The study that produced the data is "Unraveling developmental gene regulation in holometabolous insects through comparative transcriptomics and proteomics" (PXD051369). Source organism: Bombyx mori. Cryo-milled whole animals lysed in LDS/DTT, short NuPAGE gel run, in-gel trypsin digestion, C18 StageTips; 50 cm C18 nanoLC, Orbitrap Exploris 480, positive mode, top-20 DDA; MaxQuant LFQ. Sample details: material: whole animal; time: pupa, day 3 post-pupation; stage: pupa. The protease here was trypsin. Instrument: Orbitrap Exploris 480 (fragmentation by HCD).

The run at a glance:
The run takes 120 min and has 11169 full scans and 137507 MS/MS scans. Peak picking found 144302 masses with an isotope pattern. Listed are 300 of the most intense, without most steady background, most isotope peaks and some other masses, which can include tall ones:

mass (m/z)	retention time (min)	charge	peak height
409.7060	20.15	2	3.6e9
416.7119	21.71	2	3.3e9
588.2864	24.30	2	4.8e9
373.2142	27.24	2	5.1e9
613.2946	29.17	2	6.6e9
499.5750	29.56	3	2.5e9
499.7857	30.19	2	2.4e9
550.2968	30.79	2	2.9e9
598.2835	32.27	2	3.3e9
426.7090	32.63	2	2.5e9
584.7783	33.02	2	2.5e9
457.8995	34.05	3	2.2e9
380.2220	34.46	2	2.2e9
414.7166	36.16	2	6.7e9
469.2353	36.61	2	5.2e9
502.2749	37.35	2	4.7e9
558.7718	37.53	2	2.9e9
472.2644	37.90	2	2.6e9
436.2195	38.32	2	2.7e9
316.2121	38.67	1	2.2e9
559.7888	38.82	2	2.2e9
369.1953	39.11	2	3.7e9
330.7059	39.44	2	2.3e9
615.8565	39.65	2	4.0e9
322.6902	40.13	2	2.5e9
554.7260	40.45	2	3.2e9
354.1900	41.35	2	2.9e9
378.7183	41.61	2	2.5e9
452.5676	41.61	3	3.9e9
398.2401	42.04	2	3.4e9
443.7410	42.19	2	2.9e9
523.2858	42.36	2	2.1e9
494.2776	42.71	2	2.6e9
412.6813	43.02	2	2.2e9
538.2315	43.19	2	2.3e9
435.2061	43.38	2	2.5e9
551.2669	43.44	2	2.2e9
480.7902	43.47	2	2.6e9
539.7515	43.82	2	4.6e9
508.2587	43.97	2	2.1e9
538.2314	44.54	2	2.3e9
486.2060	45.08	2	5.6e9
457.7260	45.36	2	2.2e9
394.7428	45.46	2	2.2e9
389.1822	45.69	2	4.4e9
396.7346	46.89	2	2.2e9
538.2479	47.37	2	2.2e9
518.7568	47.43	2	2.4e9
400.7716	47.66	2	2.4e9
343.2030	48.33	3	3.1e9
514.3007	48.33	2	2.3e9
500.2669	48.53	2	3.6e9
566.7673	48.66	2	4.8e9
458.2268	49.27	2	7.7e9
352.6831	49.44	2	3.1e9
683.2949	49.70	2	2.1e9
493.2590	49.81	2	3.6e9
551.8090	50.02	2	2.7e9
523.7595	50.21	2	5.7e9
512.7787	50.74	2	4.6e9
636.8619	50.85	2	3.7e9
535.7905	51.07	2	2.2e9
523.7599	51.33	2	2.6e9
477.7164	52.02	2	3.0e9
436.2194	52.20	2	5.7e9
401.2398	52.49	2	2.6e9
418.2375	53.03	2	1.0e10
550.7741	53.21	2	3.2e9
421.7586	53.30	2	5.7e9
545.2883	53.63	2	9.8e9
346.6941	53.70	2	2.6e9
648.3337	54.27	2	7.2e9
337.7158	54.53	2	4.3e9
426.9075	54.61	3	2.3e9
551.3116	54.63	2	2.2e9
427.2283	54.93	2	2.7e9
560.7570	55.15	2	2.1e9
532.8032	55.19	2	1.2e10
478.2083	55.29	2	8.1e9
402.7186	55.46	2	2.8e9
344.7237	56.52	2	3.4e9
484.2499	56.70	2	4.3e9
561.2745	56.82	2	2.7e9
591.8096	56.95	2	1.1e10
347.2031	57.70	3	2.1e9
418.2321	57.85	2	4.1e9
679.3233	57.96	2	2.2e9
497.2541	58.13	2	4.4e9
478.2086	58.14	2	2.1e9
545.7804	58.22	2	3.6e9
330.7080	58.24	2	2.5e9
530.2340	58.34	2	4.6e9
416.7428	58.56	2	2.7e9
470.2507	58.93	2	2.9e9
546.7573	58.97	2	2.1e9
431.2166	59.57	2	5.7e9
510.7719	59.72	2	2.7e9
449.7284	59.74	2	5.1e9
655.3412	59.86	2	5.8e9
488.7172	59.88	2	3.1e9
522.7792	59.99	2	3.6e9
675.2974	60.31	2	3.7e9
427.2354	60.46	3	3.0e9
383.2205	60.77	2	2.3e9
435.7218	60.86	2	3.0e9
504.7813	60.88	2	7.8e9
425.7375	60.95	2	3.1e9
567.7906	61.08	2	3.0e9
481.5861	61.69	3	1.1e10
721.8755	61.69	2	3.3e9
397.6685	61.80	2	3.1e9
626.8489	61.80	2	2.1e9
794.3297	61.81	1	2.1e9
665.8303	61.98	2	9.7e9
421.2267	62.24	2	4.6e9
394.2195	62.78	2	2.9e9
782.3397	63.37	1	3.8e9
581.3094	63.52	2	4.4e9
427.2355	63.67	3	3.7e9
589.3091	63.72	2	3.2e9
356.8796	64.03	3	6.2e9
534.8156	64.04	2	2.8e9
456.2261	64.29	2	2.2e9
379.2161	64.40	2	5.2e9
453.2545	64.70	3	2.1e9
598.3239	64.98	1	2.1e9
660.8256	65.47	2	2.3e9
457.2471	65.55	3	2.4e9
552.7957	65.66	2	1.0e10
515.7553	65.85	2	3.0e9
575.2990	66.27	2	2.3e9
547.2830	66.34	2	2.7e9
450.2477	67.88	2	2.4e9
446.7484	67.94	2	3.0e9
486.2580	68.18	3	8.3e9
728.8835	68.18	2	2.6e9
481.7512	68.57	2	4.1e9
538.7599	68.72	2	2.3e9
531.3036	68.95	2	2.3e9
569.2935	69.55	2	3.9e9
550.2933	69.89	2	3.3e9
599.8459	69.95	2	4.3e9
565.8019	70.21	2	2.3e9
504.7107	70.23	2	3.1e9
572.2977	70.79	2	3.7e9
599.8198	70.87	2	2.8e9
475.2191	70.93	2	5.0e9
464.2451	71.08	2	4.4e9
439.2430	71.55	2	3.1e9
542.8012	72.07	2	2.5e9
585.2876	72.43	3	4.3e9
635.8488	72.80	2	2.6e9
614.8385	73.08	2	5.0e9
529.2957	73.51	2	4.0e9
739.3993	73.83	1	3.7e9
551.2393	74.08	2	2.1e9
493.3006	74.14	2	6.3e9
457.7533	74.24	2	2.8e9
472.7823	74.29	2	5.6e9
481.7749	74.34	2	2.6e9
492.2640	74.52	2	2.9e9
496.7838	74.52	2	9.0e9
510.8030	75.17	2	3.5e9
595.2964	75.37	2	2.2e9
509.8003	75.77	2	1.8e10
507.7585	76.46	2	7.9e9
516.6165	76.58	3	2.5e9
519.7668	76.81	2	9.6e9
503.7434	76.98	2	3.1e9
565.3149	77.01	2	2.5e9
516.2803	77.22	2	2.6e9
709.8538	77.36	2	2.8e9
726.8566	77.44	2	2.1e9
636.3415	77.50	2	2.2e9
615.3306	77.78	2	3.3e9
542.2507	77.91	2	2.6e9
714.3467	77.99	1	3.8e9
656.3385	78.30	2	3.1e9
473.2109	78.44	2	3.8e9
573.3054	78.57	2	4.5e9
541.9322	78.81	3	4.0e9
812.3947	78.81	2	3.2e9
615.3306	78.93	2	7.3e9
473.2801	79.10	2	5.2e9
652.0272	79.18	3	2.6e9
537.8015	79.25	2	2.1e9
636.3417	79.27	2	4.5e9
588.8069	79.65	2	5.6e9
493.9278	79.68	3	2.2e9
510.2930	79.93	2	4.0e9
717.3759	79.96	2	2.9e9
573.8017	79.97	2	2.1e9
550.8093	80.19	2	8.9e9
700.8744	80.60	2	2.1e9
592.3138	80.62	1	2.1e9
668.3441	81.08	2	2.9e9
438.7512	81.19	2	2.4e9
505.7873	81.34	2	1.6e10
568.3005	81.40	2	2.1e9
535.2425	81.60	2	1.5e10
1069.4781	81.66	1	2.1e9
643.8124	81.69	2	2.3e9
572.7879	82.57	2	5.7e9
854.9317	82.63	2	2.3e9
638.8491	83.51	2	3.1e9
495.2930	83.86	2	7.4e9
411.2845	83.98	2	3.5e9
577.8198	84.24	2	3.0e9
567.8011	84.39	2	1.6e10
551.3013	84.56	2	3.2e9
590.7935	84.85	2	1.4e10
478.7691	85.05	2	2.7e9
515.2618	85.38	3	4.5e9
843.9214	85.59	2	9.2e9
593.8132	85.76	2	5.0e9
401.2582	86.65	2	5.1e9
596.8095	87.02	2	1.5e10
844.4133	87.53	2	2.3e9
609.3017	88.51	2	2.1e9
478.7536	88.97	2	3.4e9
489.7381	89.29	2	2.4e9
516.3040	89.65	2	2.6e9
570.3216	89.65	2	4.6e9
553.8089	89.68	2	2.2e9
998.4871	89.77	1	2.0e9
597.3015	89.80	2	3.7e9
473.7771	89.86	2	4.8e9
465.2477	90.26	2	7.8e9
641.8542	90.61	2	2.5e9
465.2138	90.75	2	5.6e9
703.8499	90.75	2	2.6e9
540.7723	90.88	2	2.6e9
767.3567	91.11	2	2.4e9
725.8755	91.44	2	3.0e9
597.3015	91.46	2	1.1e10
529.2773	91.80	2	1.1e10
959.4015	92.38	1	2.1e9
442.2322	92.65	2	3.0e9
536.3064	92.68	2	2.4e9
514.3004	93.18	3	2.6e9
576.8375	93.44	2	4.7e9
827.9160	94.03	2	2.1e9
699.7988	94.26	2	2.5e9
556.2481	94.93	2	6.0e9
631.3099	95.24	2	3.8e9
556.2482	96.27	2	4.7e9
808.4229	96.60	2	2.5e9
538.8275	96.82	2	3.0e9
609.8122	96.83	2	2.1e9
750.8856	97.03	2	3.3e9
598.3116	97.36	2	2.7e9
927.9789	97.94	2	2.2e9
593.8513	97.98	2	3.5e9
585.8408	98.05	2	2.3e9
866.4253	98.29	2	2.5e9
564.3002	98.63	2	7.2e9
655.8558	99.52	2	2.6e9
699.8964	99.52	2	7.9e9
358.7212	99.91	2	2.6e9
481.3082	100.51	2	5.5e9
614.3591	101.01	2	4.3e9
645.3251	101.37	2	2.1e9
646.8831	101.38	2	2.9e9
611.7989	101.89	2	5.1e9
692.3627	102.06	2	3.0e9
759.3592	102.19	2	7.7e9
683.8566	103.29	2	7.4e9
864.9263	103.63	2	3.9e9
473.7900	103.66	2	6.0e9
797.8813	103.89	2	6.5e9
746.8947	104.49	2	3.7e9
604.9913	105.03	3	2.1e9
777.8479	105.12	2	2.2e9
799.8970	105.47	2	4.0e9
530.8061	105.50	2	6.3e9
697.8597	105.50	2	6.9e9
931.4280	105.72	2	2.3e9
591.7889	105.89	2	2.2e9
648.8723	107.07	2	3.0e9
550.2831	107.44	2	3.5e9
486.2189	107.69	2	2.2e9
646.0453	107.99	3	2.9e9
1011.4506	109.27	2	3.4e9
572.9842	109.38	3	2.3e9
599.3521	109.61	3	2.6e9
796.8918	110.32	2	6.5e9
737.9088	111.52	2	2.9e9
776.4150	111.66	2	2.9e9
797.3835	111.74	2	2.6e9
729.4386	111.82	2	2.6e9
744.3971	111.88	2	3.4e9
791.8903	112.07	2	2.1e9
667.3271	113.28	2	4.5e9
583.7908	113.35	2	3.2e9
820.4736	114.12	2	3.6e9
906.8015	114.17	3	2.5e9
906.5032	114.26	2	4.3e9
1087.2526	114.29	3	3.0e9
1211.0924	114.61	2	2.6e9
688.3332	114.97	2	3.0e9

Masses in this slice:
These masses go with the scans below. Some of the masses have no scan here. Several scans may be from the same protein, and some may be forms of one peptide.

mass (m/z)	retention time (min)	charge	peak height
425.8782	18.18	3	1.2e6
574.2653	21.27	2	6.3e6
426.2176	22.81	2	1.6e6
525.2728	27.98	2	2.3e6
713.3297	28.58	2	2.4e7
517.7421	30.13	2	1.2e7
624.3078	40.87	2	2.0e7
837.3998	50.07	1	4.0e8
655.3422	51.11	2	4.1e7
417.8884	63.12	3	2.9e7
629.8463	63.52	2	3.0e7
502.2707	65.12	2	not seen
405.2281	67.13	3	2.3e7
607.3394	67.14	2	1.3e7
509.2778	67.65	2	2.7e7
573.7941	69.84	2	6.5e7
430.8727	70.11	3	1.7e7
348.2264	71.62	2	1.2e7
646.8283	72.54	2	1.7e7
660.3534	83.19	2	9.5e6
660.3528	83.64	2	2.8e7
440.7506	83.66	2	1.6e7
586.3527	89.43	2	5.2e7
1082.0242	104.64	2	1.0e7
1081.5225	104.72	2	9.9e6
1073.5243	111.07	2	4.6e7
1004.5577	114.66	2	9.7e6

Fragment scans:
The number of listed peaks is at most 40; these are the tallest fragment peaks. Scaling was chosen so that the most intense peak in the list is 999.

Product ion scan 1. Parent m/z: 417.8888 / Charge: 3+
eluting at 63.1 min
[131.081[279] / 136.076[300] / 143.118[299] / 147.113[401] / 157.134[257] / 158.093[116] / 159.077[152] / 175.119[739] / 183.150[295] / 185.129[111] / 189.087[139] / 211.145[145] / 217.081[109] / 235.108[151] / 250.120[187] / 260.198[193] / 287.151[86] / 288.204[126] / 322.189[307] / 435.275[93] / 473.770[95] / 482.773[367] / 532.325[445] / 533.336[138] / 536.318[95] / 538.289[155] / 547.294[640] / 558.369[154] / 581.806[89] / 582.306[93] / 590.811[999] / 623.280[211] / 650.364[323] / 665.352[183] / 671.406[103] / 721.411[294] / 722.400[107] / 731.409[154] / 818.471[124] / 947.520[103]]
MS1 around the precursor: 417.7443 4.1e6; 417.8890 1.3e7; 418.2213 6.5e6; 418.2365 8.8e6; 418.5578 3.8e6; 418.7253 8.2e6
Assigned peaks:
y1	175.12
y2	288.20
y3	435.28
y4	532.33
y7^2	482.77
y8^2	547.29
y9^2	590.81
b2	159.08
y1-17	158.09
y5-17	671.41
y6-17	818.47
y7-17	947.52
y7-18^2	473.77
y8-18^2	538.29
y9-18^2	581.81
a2	131.08
int SE-28	189.09
int SE	217.08
y9-18^2+i	582.31
Suggested sequence: ASEEFRPFIR
ID confidence: 99%
Protein: Protein RER1 (A0A8R1WIH0)

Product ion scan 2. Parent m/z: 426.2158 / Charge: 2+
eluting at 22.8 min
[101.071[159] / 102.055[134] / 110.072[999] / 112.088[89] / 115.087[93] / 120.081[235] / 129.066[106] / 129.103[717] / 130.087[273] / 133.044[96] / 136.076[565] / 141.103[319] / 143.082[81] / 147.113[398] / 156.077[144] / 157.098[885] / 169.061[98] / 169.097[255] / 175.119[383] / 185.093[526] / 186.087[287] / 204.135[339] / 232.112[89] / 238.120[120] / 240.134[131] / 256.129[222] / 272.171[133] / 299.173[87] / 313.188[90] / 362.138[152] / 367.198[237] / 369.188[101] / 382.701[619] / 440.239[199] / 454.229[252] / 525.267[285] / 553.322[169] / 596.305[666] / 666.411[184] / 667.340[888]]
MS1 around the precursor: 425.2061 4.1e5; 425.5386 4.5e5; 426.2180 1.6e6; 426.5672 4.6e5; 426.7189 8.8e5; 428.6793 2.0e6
Assigned peaks:
y1	147.11
y2	204.14
y3	367.20
y4	454.23
y5	525.27
y6	596.31
y7	667.34
y8^2	382.70
b2	185.09
b3	256.13
y1-18	129.10
y1-17	130.09
b3-18	238.12
a2	157.10
int AA-28	115.09
int PA-28	141.10
int AA	143.08
int PA	169.10
int PAA	240.13
imm(Y)	136.08
Suggested sequence: SPAAASYGK
ID confidence: 99%
Protein: Syndecan (A0A8R2ALG4)

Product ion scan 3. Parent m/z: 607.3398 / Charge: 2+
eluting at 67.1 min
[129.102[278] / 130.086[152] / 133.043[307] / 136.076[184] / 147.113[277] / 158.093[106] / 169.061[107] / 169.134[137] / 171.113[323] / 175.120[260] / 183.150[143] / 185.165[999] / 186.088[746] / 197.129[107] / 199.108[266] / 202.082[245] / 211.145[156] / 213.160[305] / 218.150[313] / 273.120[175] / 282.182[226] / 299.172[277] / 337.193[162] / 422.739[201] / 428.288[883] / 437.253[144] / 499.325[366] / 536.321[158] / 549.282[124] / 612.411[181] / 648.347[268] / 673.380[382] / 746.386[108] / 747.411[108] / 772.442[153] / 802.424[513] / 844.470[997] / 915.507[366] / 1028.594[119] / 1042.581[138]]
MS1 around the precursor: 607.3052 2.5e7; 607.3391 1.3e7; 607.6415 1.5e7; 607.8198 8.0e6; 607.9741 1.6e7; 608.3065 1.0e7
Assigned peaks:
y1	175.12
y3	437.25
y4	536.32
y5	673.38
y5^2	337.19
y6	802.42
y7	915.51
y8	1028.59
b2	186.09
b3	299.17
b2-17	169.06
a2	158.09
imm(Y)	136.08
Suggested sequence: ANLLEHVVYR
ID confidence: 99%
Protein: Phosphoacetylglucosamine mutase (pgm, A0A1C9CW41)

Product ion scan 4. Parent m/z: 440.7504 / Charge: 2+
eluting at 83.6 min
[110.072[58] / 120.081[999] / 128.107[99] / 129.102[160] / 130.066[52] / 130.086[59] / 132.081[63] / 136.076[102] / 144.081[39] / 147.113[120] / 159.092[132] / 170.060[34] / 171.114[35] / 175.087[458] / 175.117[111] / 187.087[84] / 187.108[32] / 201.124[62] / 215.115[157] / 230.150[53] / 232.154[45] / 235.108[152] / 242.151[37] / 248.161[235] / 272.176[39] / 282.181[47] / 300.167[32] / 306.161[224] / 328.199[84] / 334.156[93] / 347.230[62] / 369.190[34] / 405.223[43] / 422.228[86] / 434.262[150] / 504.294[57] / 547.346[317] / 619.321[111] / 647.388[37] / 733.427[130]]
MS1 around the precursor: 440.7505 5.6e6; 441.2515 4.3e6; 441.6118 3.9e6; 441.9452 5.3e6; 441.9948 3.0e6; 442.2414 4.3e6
Assigned peaks:
y1	147.11
y2	248.16
y3	347.23
y4	434.26
y5	547.35
y6	733.43
b2	334.16
y1-18	129.10
y1-17	130.09
y2-18	230.15
a2	306.16
int SV	187.11
int LS	201.12
imm(F)	120.08
imm(W)	159.09
Suggested sequence: FWLSVTK
ID confidence: 99%
Protein: Protein RER1 (A0A8R1WIH0)

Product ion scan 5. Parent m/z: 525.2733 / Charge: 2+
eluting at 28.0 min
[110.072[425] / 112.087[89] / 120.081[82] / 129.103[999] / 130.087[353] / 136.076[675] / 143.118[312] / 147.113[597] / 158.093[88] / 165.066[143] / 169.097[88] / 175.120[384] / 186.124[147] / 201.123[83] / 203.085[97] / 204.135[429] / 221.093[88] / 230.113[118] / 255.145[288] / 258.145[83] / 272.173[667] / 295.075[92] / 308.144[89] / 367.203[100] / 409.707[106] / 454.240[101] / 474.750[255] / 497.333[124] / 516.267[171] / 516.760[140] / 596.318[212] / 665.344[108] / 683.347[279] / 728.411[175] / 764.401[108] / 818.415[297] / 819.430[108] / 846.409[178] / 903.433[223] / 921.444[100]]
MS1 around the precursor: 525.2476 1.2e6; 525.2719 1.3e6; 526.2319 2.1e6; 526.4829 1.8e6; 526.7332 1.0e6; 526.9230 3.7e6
Relative to scan 2, the neutral mass is about 198.11 Da heavier. Recurring here: scan 2's y1, y2 and y3. Shifted by that mass: scan 2's b3 to 454.24 (b4 here).
Assigned peaks:
y1	147.11
y2	204.14
y3	367.20
y8	764.40
b4	454.24
b6	596.32
b7	683.35
b8	846.41
b9	903.43
y1-18	129.10
y1-17	130.09
y2-18	186.12
b7-18	665.34
a8	818.42
precursor-18^2	516.27
precursor-17^2	516.76
int AAS	230.11
imm(R-17)	112.09
imm(Y)	136.08
Suggested sequence: (ac)-RSPAAASYGK
ID confidence: 80%
Protein: Syndecan (A0A8R2ALG4), if the peptide is right

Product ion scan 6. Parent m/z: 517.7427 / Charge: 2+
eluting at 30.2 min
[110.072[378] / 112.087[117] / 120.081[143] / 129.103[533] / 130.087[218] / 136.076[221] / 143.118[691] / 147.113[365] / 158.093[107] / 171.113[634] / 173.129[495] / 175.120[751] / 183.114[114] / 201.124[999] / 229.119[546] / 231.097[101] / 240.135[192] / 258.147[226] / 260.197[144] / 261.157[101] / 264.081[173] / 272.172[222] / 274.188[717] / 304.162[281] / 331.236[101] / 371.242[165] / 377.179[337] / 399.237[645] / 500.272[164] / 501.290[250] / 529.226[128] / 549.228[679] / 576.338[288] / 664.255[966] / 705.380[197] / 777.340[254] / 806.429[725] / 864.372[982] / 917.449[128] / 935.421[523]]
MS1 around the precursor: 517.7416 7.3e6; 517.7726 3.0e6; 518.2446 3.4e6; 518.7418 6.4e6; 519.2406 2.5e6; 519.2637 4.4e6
Assigned peaks:
y1	175.12
y3	377.18
y5	549.23
y6	664.26
y7	777.34
y8	864.37
b2	171.11
b3	258.15
y1-17	158.09
b3-18	240.14
a2	143.12
int SL-28	173.13
int SL-18	183.11
int SL	201.12
imm(R-17)	112.09
Suggested sequence: VASLDGDSDR
ID confidence: 99%
Protein: Phosphoacetylglucosamine mutase (pgm, A0A1C9CW41)
Probably mixed in: VETESSAAIK (2+, m/z 517.77): y1 147.11, b2 229.12, y2 260.20, y3 331.24, y6 576.34, y7 705.38, y8 806.43

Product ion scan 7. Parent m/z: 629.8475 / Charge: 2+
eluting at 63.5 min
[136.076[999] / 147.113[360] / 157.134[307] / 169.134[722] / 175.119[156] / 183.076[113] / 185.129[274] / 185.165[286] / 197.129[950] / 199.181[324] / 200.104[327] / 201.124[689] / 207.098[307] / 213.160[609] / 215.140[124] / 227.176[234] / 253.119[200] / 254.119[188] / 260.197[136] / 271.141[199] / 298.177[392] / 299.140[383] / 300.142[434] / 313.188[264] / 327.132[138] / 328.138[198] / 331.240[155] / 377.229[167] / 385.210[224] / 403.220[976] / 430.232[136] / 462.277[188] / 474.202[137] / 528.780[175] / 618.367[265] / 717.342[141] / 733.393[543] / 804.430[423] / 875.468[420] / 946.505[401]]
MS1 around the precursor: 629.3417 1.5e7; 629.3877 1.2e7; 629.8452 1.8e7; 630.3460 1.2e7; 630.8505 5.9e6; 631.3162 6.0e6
Assigned peaks:
y1	147.11
y2	260.20
y4	462.28
y6	618.37
y7	733.39
y8	804.43
y9	875.47
y10	946.51
b2	185.13
b3	313.19
a2	157.13
int AQA	271.14
Suggested sequence: LAQAAAN(deam)GVMALK
ID confidence: 99%
Protein: Phosphoacetylglucosamine mutase (pgm, A0A1C9CW41)

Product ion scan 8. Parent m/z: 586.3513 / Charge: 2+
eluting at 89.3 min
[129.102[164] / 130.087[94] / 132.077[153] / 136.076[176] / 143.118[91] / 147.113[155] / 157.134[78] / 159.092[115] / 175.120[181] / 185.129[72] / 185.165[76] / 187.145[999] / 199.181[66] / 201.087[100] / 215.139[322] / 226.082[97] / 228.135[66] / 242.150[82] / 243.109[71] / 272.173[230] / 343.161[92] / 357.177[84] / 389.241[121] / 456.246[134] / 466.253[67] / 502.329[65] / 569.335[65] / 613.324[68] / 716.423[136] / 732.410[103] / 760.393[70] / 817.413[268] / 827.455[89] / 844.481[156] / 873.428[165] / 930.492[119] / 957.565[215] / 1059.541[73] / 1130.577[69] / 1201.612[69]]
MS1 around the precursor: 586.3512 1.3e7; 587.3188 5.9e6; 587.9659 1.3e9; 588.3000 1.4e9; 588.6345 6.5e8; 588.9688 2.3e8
Assigned peaks:
y1	147.11
y3	389.24
y4	502.33
y6	716.42
y7	844.48
y8	957.57
b2	215.14
y1-18	129.10
y1-17	130.09
y7-17	827.46
a2	187.15
int IQ	242.15
int QDV	343.16
int IQD	357.18
int IQDV	456.25
Suggested sequence: TIIQDVILEK
ID confidence: 99%
Protein: LEM domain-containing protein (101739908, A0A8R2LXJ7)

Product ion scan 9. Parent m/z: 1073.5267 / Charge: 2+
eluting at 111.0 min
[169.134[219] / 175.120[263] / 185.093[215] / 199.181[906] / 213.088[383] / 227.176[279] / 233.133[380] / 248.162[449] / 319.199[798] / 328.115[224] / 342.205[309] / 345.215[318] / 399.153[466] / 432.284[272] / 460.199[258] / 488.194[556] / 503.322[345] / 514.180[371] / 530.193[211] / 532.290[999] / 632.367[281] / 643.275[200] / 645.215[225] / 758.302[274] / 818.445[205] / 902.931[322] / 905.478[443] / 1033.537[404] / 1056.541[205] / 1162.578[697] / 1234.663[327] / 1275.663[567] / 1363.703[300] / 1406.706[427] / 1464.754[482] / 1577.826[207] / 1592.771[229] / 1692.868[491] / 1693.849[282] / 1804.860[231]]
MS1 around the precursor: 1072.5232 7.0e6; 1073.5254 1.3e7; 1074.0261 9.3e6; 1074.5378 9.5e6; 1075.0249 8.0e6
Assigned peaks:
y2	248.16
y3	319.20
y4	432.28
y5	503.32
y6	632.37
y7	818.45
y8	905.48
y9	1033.54
y10	1162.58
y11	1275.66
y12	1406.71
y14	1592.77
y16	1804.86
y16^2	902.93
b2	227.18
b3	342.21
a2	199.18
int DP-28	185.09
int DP	213.09
int DPD	328.12
int PDGE	399.15
int PDGEM	530.19
int PDGEML	643.28
Suggested sequence: LIDPDGEMLEQSWEAIATK
ID confidence: 99%
Protein: Phosphoacetylglucosamine mutase (pgm, A0A1C9CW41)

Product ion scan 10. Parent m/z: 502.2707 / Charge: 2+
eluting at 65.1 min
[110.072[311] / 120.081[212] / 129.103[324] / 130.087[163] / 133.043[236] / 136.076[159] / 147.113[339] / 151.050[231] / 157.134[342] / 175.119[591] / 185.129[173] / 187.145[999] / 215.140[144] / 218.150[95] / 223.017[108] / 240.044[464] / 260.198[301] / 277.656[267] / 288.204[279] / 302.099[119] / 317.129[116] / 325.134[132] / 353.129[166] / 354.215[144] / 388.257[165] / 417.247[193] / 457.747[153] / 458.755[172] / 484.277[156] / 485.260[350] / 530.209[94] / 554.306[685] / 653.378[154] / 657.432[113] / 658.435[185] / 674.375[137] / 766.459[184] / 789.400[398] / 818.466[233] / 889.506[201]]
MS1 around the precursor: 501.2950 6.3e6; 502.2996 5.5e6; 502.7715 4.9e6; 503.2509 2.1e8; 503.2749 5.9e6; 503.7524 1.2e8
Assigned peaks:
y1	147.11
y2	260.20
y6	674.38
y7	789.40
b2	215.14
y1-18	129.10
y1-17	130.09
a2	187.15
int DGE	302.10
Suggested sequence: TLDGELDLK
ID confidence: 80%
Protein: Phosphoacetylglucosamine mutase (pgm, A0A1C9CW41), if the peptide is right

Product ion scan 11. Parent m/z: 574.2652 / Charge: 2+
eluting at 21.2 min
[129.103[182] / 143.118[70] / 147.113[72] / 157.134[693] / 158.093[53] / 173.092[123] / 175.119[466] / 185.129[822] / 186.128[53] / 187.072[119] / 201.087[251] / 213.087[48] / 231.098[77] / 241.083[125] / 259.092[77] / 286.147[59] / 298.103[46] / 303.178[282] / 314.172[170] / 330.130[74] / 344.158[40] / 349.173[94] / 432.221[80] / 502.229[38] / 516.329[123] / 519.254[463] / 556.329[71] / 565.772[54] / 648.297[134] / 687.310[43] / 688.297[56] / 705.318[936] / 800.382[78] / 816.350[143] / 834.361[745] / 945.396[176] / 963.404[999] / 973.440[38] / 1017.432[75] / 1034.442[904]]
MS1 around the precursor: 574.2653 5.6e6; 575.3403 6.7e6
Assigned peaks:
y1	175.12
y2	303.18
y3	432.22
y4	519.25
y5	648.30
y6	705.32
y7	834.36
y8	963.40
y9	1034.44
b2	185.13
b3	314.17
y1-17	158.09
y4-17	502.23
y6-18	687.31
y6-17	688.30
y6-18^2	344.16
y7-18	816.35
y8-18	945.40
a2	157.13
int AE-28	173.09
int EG	187.07
int AE	201.09
int EE-28	231.10
int EE-18	241.08
int EE	259.09
int AEE	330.13
Suggested sequence: IAEEGESEQR
ID confidence: 99%
Protein: Phosphoacetylglucosamine mutase (pgm, A0A1C9CW41)

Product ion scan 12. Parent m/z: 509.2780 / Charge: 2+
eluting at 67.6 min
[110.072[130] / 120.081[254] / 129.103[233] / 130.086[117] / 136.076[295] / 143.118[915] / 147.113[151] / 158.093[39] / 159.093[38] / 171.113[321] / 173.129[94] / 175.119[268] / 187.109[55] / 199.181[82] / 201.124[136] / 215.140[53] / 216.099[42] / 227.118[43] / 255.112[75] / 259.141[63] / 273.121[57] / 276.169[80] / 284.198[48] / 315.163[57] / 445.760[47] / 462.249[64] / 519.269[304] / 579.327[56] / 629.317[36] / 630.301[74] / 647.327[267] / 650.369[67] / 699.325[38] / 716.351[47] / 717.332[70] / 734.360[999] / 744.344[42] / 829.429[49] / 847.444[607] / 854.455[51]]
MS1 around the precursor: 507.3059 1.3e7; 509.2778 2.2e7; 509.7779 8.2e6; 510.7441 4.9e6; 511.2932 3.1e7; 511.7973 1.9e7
Assigned peaks:
y1	175.12
y2	276.17
y3	462.25
y4	519.27
y5	647.33
y6	734.36
y7	847.44
b2	171.11
b3	284.20
y1-17	158.09
y2-17	259.14
y5-18	629.32
y5-17	630.30
y5-18^2	315.16
y6-18	716.35
y6-17	717.33
y7-18	829.43
a2	143.12
int LS-28	173.13
int LS	201.12
int SQ	216.10
int SQG	273.12
imm(W)	159.09
Suggested sequence: GILSQGWTR
ID confidence: 99%
Protein: Protein RER1 (A0A8R1WIH0)

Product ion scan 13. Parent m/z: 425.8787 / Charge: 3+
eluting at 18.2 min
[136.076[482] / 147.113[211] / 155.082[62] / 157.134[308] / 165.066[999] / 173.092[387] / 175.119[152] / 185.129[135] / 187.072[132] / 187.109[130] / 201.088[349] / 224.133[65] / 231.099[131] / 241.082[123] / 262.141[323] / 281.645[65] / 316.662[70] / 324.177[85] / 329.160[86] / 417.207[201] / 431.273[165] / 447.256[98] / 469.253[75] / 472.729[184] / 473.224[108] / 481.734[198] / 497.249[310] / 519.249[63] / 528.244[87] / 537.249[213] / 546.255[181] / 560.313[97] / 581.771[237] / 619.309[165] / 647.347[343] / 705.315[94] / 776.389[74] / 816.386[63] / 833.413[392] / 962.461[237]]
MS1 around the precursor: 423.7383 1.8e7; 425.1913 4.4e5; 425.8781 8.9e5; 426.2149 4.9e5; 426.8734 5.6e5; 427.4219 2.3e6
Compared with scan 11, the neutral mass is about 128.10 Da heavier. The peaks in common include that scan's b2. Shifted by that mass: that scan's y2 to 431.27 (y3 here), y3 to 560.31 (y4 here), y4 to 647.35 (y5 here), y5 to 776.39 (y6 here), y6 to 833.41 (y7 here).
Assigned peaks:
y1	147.11
y3	431.27
y4	560.31
y5	647.35
y5^2	324.18
y6	776.39
y7	833.41
y7^2	417.21
y8	962.46
y8^2	481.73
y9^2	546.26
y10^2	581.77
b2	185.13
y7-17	816.39
y8-18^2	472.73
y8-17^2	473.22
y9-18^2	537.25
a2	157.13
int AE-28	173.09
int EG	187.07
int AE	201.09
Suggested sequence: IAEEGESEQRK
ID confidence: 99%
Protein: Phosphoacetylglucosamine mutase (pgm, A0A1C9CW41)

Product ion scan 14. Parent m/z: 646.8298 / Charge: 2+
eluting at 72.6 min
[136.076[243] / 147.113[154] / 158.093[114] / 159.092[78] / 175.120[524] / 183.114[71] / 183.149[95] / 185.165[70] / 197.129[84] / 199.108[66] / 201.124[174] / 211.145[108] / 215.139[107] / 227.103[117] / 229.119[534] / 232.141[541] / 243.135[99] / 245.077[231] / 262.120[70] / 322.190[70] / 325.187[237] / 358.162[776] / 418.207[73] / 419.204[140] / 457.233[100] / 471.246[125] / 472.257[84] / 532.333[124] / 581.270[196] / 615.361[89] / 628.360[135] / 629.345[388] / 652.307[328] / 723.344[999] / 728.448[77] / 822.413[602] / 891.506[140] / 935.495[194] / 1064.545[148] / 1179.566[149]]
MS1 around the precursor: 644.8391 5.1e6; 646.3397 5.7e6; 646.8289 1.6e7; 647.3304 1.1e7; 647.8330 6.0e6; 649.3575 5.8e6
Assigned peaks:
y1	175.12
y2	232.14
y4	418.21
y5	581.27
y6	652.31
y7	723.34
y8	822.41
y9	935.50
y10	1064.55
y11	1179.57
b2	229.12
b3	358.16
b4	471.25
y1-17	158.09
a2	201.12
int EL-28	215.14
int EL	243.14
int DE	245.08
int DELV	457.23
imm(Y)	136.08
Suggested sequence: IDELVAAYADGR
ID confidence: 99%
Protein: Phosphoacetylglucosamine mutase (pgm, A0A1C9CW41)

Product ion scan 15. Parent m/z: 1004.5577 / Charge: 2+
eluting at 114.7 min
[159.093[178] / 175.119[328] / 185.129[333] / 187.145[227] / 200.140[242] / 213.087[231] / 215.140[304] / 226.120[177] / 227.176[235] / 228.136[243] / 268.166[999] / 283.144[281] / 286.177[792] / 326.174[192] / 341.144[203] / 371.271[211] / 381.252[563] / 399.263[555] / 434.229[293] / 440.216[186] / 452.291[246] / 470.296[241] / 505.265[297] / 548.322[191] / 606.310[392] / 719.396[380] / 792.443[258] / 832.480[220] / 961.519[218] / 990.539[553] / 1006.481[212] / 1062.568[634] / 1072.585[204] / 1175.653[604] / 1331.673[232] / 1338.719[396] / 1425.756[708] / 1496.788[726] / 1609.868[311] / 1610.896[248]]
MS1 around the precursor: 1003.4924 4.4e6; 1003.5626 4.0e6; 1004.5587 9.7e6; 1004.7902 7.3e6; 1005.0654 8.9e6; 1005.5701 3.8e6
Assigned peaks:
y4	434.23
y5	505.27
y6	606.31
y7	719.40
y8	832.48
y9	961.52
y10	1062.57
y11	1175.65
y12	1338.72
y13	1425.76
y14	1496.79
y15	1609.87
b2	185.13
b3	286.18
b4	399.26
y2-18	200.14
b3-18	268.17
b4-18	381.25
int TL-28	187.15
int TL	215.14
int LL	227.18
Suggested sequence: IATLLASYITELLTASEAK
ID confidence: 90%
Protein: Phosphoacetylglucosamine mutase (pgm, A0A1C9CW41)

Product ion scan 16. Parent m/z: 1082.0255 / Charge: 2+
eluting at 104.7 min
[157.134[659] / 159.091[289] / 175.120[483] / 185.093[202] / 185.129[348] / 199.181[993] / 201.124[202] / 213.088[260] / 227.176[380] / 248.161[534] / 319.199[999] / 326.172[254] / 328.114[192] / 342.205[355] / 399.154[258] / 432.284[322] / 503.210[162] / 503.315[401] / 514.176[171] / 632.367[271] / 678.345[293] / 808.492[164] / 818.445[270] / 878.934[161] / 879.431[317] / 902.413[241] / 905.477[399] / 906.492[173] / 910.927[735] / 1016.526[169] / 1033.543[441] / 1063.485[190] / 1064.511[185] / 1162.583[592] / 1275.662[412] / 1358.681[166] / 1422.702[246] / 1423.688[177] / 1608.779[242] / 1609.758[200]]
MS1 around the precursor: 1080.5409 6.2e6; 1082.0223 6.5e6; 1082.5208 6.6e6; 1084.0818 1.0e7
Assigned peaks:
y2	248.16
y3	319.20
y4	432.28
y5	503.32
y6	632.37
y7	818.45
y8	905.48
y9	1033.54
y10	1162.58
y11	1275.66
y12	1422.70
y14	1608.78
y16^2	910.93
b2	227.18
b3	342.21
y16-17^2	902.41
a2	199.18
int AI-28	157.13
int DP-28	185.09
int AI	185.13
int DP	213.09
int IDP	326.17
int DPD	328.11
int PDGE	399.15
imm(W)	159.09
Suggested sequence: LIDPDGEM(ox)LEQSWEAIATK isolated at M+1
ID confidence: 99%
Protein: Phosphoacetylglucosamine mutase (pgm, A0A1C9CW41)

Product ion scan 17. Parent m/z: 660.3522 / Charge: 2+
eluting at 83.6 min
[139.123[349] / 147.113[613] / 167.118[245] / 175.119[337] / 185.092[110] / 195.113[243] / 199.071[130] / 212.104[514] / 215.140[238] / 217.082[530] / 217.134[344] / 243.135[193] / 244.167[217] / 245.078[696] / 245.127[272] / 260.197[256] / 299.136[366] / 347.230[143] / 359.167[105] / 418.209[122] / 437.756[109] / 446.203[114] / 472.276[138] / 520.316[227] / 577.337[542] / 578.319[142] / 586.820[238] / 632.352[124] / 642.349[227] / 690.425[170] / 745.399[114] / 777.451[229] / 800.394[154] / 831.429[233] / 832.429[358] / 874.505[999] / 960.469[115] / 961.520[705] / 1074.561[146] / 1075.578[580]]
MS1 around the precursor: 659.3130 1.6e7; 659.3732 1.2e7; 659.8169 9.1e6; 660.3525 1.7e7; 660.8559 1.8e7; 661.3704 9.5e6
Assigned peaks:
y1	147.11
y2	260.20
y4	520.32
y5	577.34
y6	690.43
y7	777.45
y8	874.51
y8^2	437.76
y10	1075.58
y11^2	586.82
b2	245.13
b4	446.20
b8	800.39
a2	217.13
a4	418.21
int SP	185.09
int PN	212.10
int PNS	299.14
Suggested sequence: FPNSPSIGPYLK
ID confidence: 99%
Protein: LEM domain-containing protein (101739908, A0A8R2LXJ7)

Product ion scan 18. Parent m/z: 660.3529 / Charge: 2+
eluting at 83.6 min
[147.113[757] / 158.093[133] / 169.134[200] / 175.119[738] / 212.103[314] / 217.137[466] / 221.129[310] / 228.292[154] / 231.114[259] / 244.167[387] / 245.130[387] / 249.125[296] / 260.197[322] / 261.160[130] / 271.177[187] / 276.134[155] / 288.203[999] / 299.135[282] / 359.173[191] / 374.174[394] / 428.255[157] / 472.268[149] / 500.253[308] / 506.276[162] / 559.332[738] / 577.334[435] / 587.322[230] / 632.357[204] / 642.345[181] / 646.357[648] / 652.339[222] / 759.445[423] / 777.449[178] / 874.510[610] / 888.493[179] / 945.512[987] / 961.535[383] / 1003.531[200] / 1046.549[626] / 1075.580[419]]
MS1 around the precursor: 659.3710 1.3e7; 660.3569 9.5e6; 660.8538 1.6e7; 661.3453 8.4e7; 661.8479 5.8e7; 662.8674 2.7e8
Same precursor as scan 17 and at about the same time. Shared peaks include that scan's b2, y1, y2, y5, y7, y8 and y10.
Assigned peaks:
y1	147.11
y2	260.20
y5	577.33
y7	777.45
y8	874.51
y9	961.54
y10	1075.58
b2	245.13
b3	359.17
y7-18	759.45
y9-18^2	472.27
a2	217.14
int PNS	299.14
Suggested sequence: FPNSPSIGPYLK
ID confidence: 99%
Protein: LEM domain-containing protein (101739908, A0A8R2LXJ7)
Probably mixed in: GAFTGEISPAMIK (2+, m/z 661.35): b3 276.13, y5 559.33, y6 646.36, y8 888.49, y9 945.51

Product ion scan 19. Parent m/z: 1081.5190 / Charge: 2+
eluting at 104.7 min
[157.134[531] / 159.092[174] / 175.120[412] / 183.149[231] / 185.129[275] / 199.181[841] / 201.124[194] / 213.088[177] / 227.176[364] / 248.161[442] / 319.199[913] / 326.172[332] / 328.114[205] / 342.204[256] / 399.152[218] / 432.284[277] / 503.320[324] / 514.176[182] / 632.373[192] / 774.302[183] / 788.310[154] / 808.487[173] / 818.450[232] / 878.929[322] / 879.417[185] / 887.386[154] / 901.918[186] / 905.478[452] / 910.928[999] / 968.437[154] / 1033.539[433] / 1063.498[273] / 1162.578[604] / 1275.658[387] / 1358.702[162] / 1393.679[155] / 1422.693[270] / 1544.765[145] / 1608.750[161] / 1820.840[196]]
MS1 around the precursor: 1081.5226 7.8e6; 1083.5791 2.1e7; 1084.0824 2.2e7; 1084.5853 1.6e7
Compared with scan 9, this peptide measures about 15.98 Da heavier. Recurring here: that scan's y4, y5, y6, y7, y8, y9, y10 and y11. Moved by the same mass, divided by the ion's charge: scan 9's y12 to 1422.69, y14 to 1608.75, y16 to 1820.84, y16^2 to 910.93.
Assigned peaks:
y2	248.16
y3	319.20
y4	432.28
y5	503.32
y6	632.37
y7	818.45
y8	905.48
y9	1033.54
y10	1162.58
y11	1275.66
y12	1422.69
y14	1608.75
y16	1820.84
y16^2	910.93
y17^2	968.44
b2	227.18
b3	342.20
b8	887.39
y12-64	1358.70
y14-64	1544.77
y16-64^2	878.93
y16-18^2	901.92
a2	199.18
int AI-28	157.13
int AI	185.13
int DP	213.09
int IDP	326.17
int DPD	328.11
int PDGE	399.15
imm(W)	159.09
Suggested sequence: LIDPDGEM(ox)LEQSWEAIATK
ID confidence: 99%
Protein: Phosphoacetylglucosamine mutase (pgm, A0A1C9CW41)

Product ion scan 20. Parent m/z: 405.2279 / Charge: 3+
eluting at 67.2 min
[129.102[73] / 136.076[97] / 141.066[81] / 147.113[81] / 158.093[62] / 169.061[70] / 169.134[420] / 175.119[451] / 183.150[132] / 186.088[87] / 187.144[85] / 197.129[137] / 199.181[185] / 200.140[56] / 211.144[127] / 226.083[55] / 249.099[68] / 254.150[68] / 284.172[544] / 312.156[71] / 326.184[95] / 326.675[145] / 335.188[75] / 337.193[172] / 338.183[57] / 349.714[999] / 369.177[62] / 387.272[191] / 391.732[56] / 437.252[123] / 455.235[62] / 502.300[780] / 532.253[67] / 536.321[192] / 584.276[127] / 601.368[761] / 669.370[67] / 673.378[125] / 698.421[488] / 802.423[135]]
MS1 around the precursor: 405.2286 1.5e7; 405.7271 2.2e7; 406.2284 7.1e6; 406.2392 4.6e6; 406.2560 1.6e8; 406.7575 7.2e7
Same neutral mass as scan 3, at another charge and at about the same time. Recurring here: scan 3's b2, y1, y3, y4, y5, y5^2 and y6.
Assigned peaks:
y1	175.12
y2	338.18
y3	437.25
y4	536.32
y5	673.38
y5^2	337.19
y6	802.42
b2	186.09
b2-17	169.06
a2	158.09
imm(Y)	136.08
Suggested sequence: ANLLEHVVYR
ID confidence: 99%
Protein: Phosphoacetylglucosamine mutase (pgm, A0A1C9CW41)

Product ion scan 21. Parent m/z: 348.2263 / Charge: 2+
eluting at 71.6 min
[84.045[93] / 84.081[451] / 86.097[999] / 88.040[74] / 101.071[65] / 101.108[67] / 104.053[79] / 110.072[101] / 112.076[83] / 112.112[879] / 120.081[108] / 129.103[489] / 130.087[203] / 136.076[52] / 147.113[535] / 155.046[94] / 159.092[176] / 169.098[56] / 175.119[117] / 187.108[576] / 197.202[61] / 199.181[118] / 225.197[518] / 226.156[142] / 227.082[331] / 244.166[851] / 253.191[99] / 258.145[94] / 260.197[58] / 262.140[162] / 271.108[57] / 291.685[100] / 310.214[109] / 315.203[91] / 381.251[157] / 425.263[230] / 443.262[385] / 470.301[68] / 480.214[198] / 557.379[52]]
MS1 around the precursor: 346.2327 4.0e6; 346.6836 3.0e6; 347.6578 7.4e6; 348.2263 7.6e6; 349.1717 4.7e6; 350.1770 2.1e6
Assigned peaks:
y1	147.11
y2	244.17
y1-18	129.10
y1-17	130.09
y2-18	226.16
int VAPI	381.25
imm(K-17)	84.08
imm(L/I)	86.10
imm(K)	101.11
Suggested sequence: AVAPIPK
ID confidence: 35%
Protein: Gag-like protein (A0A8R2R8K9), if the peptide is right

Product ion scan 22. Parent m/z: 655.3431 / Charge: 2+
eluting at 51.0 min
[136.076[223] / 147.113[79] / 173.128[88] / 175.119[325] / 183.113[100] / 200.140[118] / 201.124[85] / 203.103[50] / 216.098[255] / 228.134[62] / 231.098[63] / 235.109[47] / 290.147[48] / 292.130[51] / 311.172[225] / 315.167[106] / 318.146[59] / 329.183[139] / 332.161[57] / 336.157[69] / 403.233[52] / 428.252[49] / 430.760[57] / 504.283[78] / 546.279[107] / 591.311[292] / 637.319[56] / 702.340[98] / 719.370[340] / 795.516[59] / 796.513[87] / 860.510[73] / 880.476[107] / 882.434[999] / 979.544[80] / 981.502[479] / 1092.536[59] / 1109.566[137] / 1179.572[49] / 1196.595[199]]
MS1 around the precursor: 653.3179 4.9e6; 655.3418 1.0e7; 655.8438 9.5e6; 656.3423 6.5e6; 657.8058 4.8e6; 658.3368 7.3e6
Assigned peaks:
y1	175.12
y2	290.15
y3	403.23
y4	504.28
y7	882.43
y8	981.50
y9	1109.57
y10	1196.60
b2	201.12
b3	329.18
b4	428.25
b5	591.31
b6	719.37
y9-17	1092.54
y9-18^2	546.28
y10-17	1179.57
b2-18	183.11
b3-18	311.17
b6-17	702.34
a2	173.13
int QV-28	200.14
int SQ	216.10
int QV	228.13
int YQ	292.13
int SQV	315.17
imm(Y)	136.08
Suggested sequence: ISQVYQSTLDR
ID confidence: 99%
Protein: Protein RER1 (A0A8R1WIH0)

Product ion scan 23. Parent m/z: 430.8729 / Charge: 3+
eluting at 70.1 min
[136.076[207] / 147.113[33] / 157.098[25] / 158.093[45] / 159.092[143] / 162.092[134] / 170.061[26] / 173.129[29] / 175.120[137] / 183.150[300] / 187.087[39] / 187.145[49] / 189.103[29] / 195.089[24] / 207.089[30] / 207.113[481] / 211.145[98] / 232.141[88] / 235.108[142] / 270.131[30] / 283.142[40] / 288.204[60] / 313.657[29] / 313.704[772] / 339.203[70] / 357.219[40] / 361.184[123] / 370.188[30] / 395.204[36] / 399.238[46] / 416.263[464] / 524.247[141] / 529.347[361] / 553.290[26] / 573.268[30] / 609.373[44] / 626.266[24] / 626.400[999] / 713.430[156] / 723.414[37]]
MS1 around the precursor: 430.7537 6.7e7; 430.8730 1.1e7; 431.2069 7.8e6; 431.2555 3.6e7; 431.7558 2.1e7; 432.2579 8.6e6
Assigned peaks:
y1	175.12
y2	232.14
y3	361.18
y4	524.25
b4	395.20
y1-17	158.09
b4-18^2	189.10
a2	173.13
imm(Y)	136.08
imm(W)	159.09
Suggested sequence: SLHGWWYEGR
ID confidence: 85%
Protein: LEM domain-containing protein (101739908, A0A8R2LXJ7)
Probably mixed in: FSPIQLR (2+, m/z 430.75): b2 235.11, y2 288.20, y3 416.26, y4 529.35, y5 626.40, y6 713.43

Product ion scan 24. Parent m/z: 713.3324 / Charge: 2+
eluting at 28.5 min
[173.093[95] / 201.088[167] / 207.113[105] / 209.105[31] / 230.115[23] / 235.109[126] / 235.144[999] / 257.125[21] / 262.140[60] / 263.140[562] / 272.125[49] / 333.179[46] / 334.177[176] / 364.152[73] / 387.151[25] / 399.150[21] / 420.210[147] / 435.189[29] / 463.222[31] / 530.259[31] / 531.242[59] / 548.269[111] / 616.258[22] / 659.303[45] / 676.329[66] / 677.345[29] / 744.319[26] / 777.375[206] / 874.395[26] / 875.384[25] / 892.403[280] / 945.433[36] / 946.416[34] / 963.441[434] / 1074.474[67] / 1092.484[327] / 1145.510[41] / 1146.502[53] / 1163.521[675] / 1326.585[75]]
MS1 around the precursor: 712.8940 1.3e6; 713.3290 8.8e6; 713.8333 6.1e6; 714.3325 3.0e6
Assigned peaks:
y2	262.14
y3	333.18
y4	420.21
y5	548.27
y6	676.33
y7	777.38
y8	892.40
y9	963.44
y10	1092.48
y11	1163.52
y12	1326.59
b2	263.14
b3	334.18
b4	463.22
y5-18	530.26
y5-17	531.24
y6-17	659.30
y8-18	874.40
y8-17	875.38
y9-18	945.43
y9-17	946.42
y10-18	1074.47
y11-18	1145.51
b11-18	1146.50
a2	235.14
int AE-28	173.09
int AE	201.09
int YA-28	207.11
int TQ	230.12
int YA	235.11
int QQ	257.13
int AEA	272.13
int YAE	364.15
int AEAD	387.15
int YAEA	435.19
Suggested sequence: VYAEADTQQSADK
ID confidence: 99%
Protein: Phosphoacetylglucosamine mutase (pgm, A0A1C9CW41)

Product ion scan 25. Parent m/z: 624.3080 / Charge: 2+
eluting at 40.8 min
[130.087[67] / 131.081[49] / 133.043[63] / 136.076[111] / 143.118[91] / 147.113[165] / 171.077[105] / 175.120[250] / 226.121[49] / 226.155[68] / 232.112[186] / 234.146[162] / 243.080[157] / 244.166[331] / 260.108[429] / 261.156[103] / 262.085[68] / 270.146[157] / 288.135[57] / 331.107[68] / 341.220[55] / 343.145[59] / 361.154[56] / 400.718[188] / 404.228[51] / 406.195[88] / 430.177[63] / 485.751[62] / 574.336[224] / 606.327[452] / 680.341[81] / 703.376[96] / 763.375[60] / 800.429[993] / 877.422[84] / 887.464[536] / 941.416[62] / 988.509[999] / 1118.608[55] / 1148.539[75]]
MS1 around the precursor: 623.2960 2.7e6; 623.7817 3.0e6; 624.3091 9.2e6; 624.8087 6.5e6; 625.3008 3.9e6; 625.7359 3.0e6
Assigned peaks:
y1	175.12
y3	404.23
y5	574.34
y6	703.38
y7	800.43
y7^2	400.72
y8	887.46
y9	988.51
y10	1148.54
b2	260.11
b3	361.15
y9-18^2	485.75
b3-18	343.15
b4-18	430.18
a2	232.11
int C(cam)T	262.09
imm(C(cam))	133.04
Suggested sequence: VC(cam)TSPEGLQTR
ID confidence: 99%
Protein: Phosphoacetylglucosamine mutase (pgm, A0A1C9CW41)

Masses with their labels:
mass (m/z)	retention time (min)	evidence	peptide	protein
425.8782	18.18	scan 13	IAEEGESEQRK	pgm
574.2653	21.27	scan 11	IAEEGESEQR	pgm
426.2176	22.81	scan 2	SPAAASYGK	Syndecan (A0A8R2ALG4)
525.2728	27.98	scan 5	(ac)-RSPAAASYGK (uncertain)	Syndecan (A0A8R2ALG4), if the peptide is right
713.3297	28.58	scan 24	VYAEADTQQSADK	pgm
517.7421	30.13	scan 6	VASLDGDSDR	pgm
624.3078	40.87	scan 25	VC(cam)TSPEGLQTR	pgm
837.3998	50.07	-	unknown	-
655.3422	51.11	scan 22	ISQVYQSTLDR	Protein RER1 (A0A8R1WIH0)
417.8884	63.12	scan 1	ASEEFRPFIR	Protein RER1 (A0A8R1WIH0)
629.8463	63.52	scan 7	LAQAAAN(deam)GVMALK	pgm
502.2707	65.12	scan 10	TLDGELDLK (uncertain)	pgm, if the peptide is right
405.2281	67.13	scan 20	ANLLEHVVYR	pgm
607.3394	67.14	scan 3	ANLLEHVVYR	pgm
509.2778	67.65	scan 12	GILSQGWTR	Protein RER1 (A0A8R1WIH0)
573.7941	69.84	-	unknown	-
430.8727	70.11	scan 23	SLHGWWYEGR	LEM domain-containing protein (A0A8R2LXJ7)
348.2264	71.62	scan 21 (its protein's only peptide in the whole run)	AVAPIPK (only a guess)	Gag-like protein (A0A8R2R8K9), if the peptide is right (rests on one peptide)
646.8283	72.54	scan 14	IDELVAAYADGR	pgm
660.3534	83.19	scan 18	FPNSPSIGPYLK	LEM domain-containing protein (A0A8R2LXJ7)
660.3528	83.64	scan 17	FPNSPSIGPYLK	LEM domain-containing protein (A0A8R2LXJ7)
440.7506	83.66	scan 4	FWLSVTK	Protein RER1 (A0A8R1WIH0)
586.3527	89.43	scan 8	TIIQDVILEK	LEM domain-containing protein (A0A8R2LXJ7)
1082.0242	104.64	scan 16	LIDPDGEM(ox)LEQSWEAIATK isolated at M+1	pgm
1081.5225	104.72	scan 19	LIDPDGEM(ox)LEQSWEAIATK	pgm
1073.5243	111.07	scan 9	LIDPDGEMLEQSWEAIATK	pgm
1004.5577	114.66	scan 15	IATLLASYITELLTASEAK	pgm

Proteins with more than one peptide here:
- Scans 1, 4, 12 and 22: 4 peptides of Protein RER1 (A0A8R1WIH0). These scans cover residues 15-34, 105-114 and 121-127 of its 194 residues.
- Scans 3, 6, 7, 9, 11, 13, 14, 15, 16, 19, 20, 24 and 25: 10 peptides of Phosphoacetylglucosamine mutase (pgm, A0A1C9CW41). These scans cover residues 36-45, 80-98, 141-153, 277-286, 306-324, 396-406, 476-498 and 512-524 of its 548 residues. Scan 10 may belong here too.
- Scans 8, 17, 18 and 23: 3 peptides of LEM domain-containing protein (101739908, A0A8R2LXJ7). These scans cover residues 685-694, 729-738 and 754-765 of its 775 residues.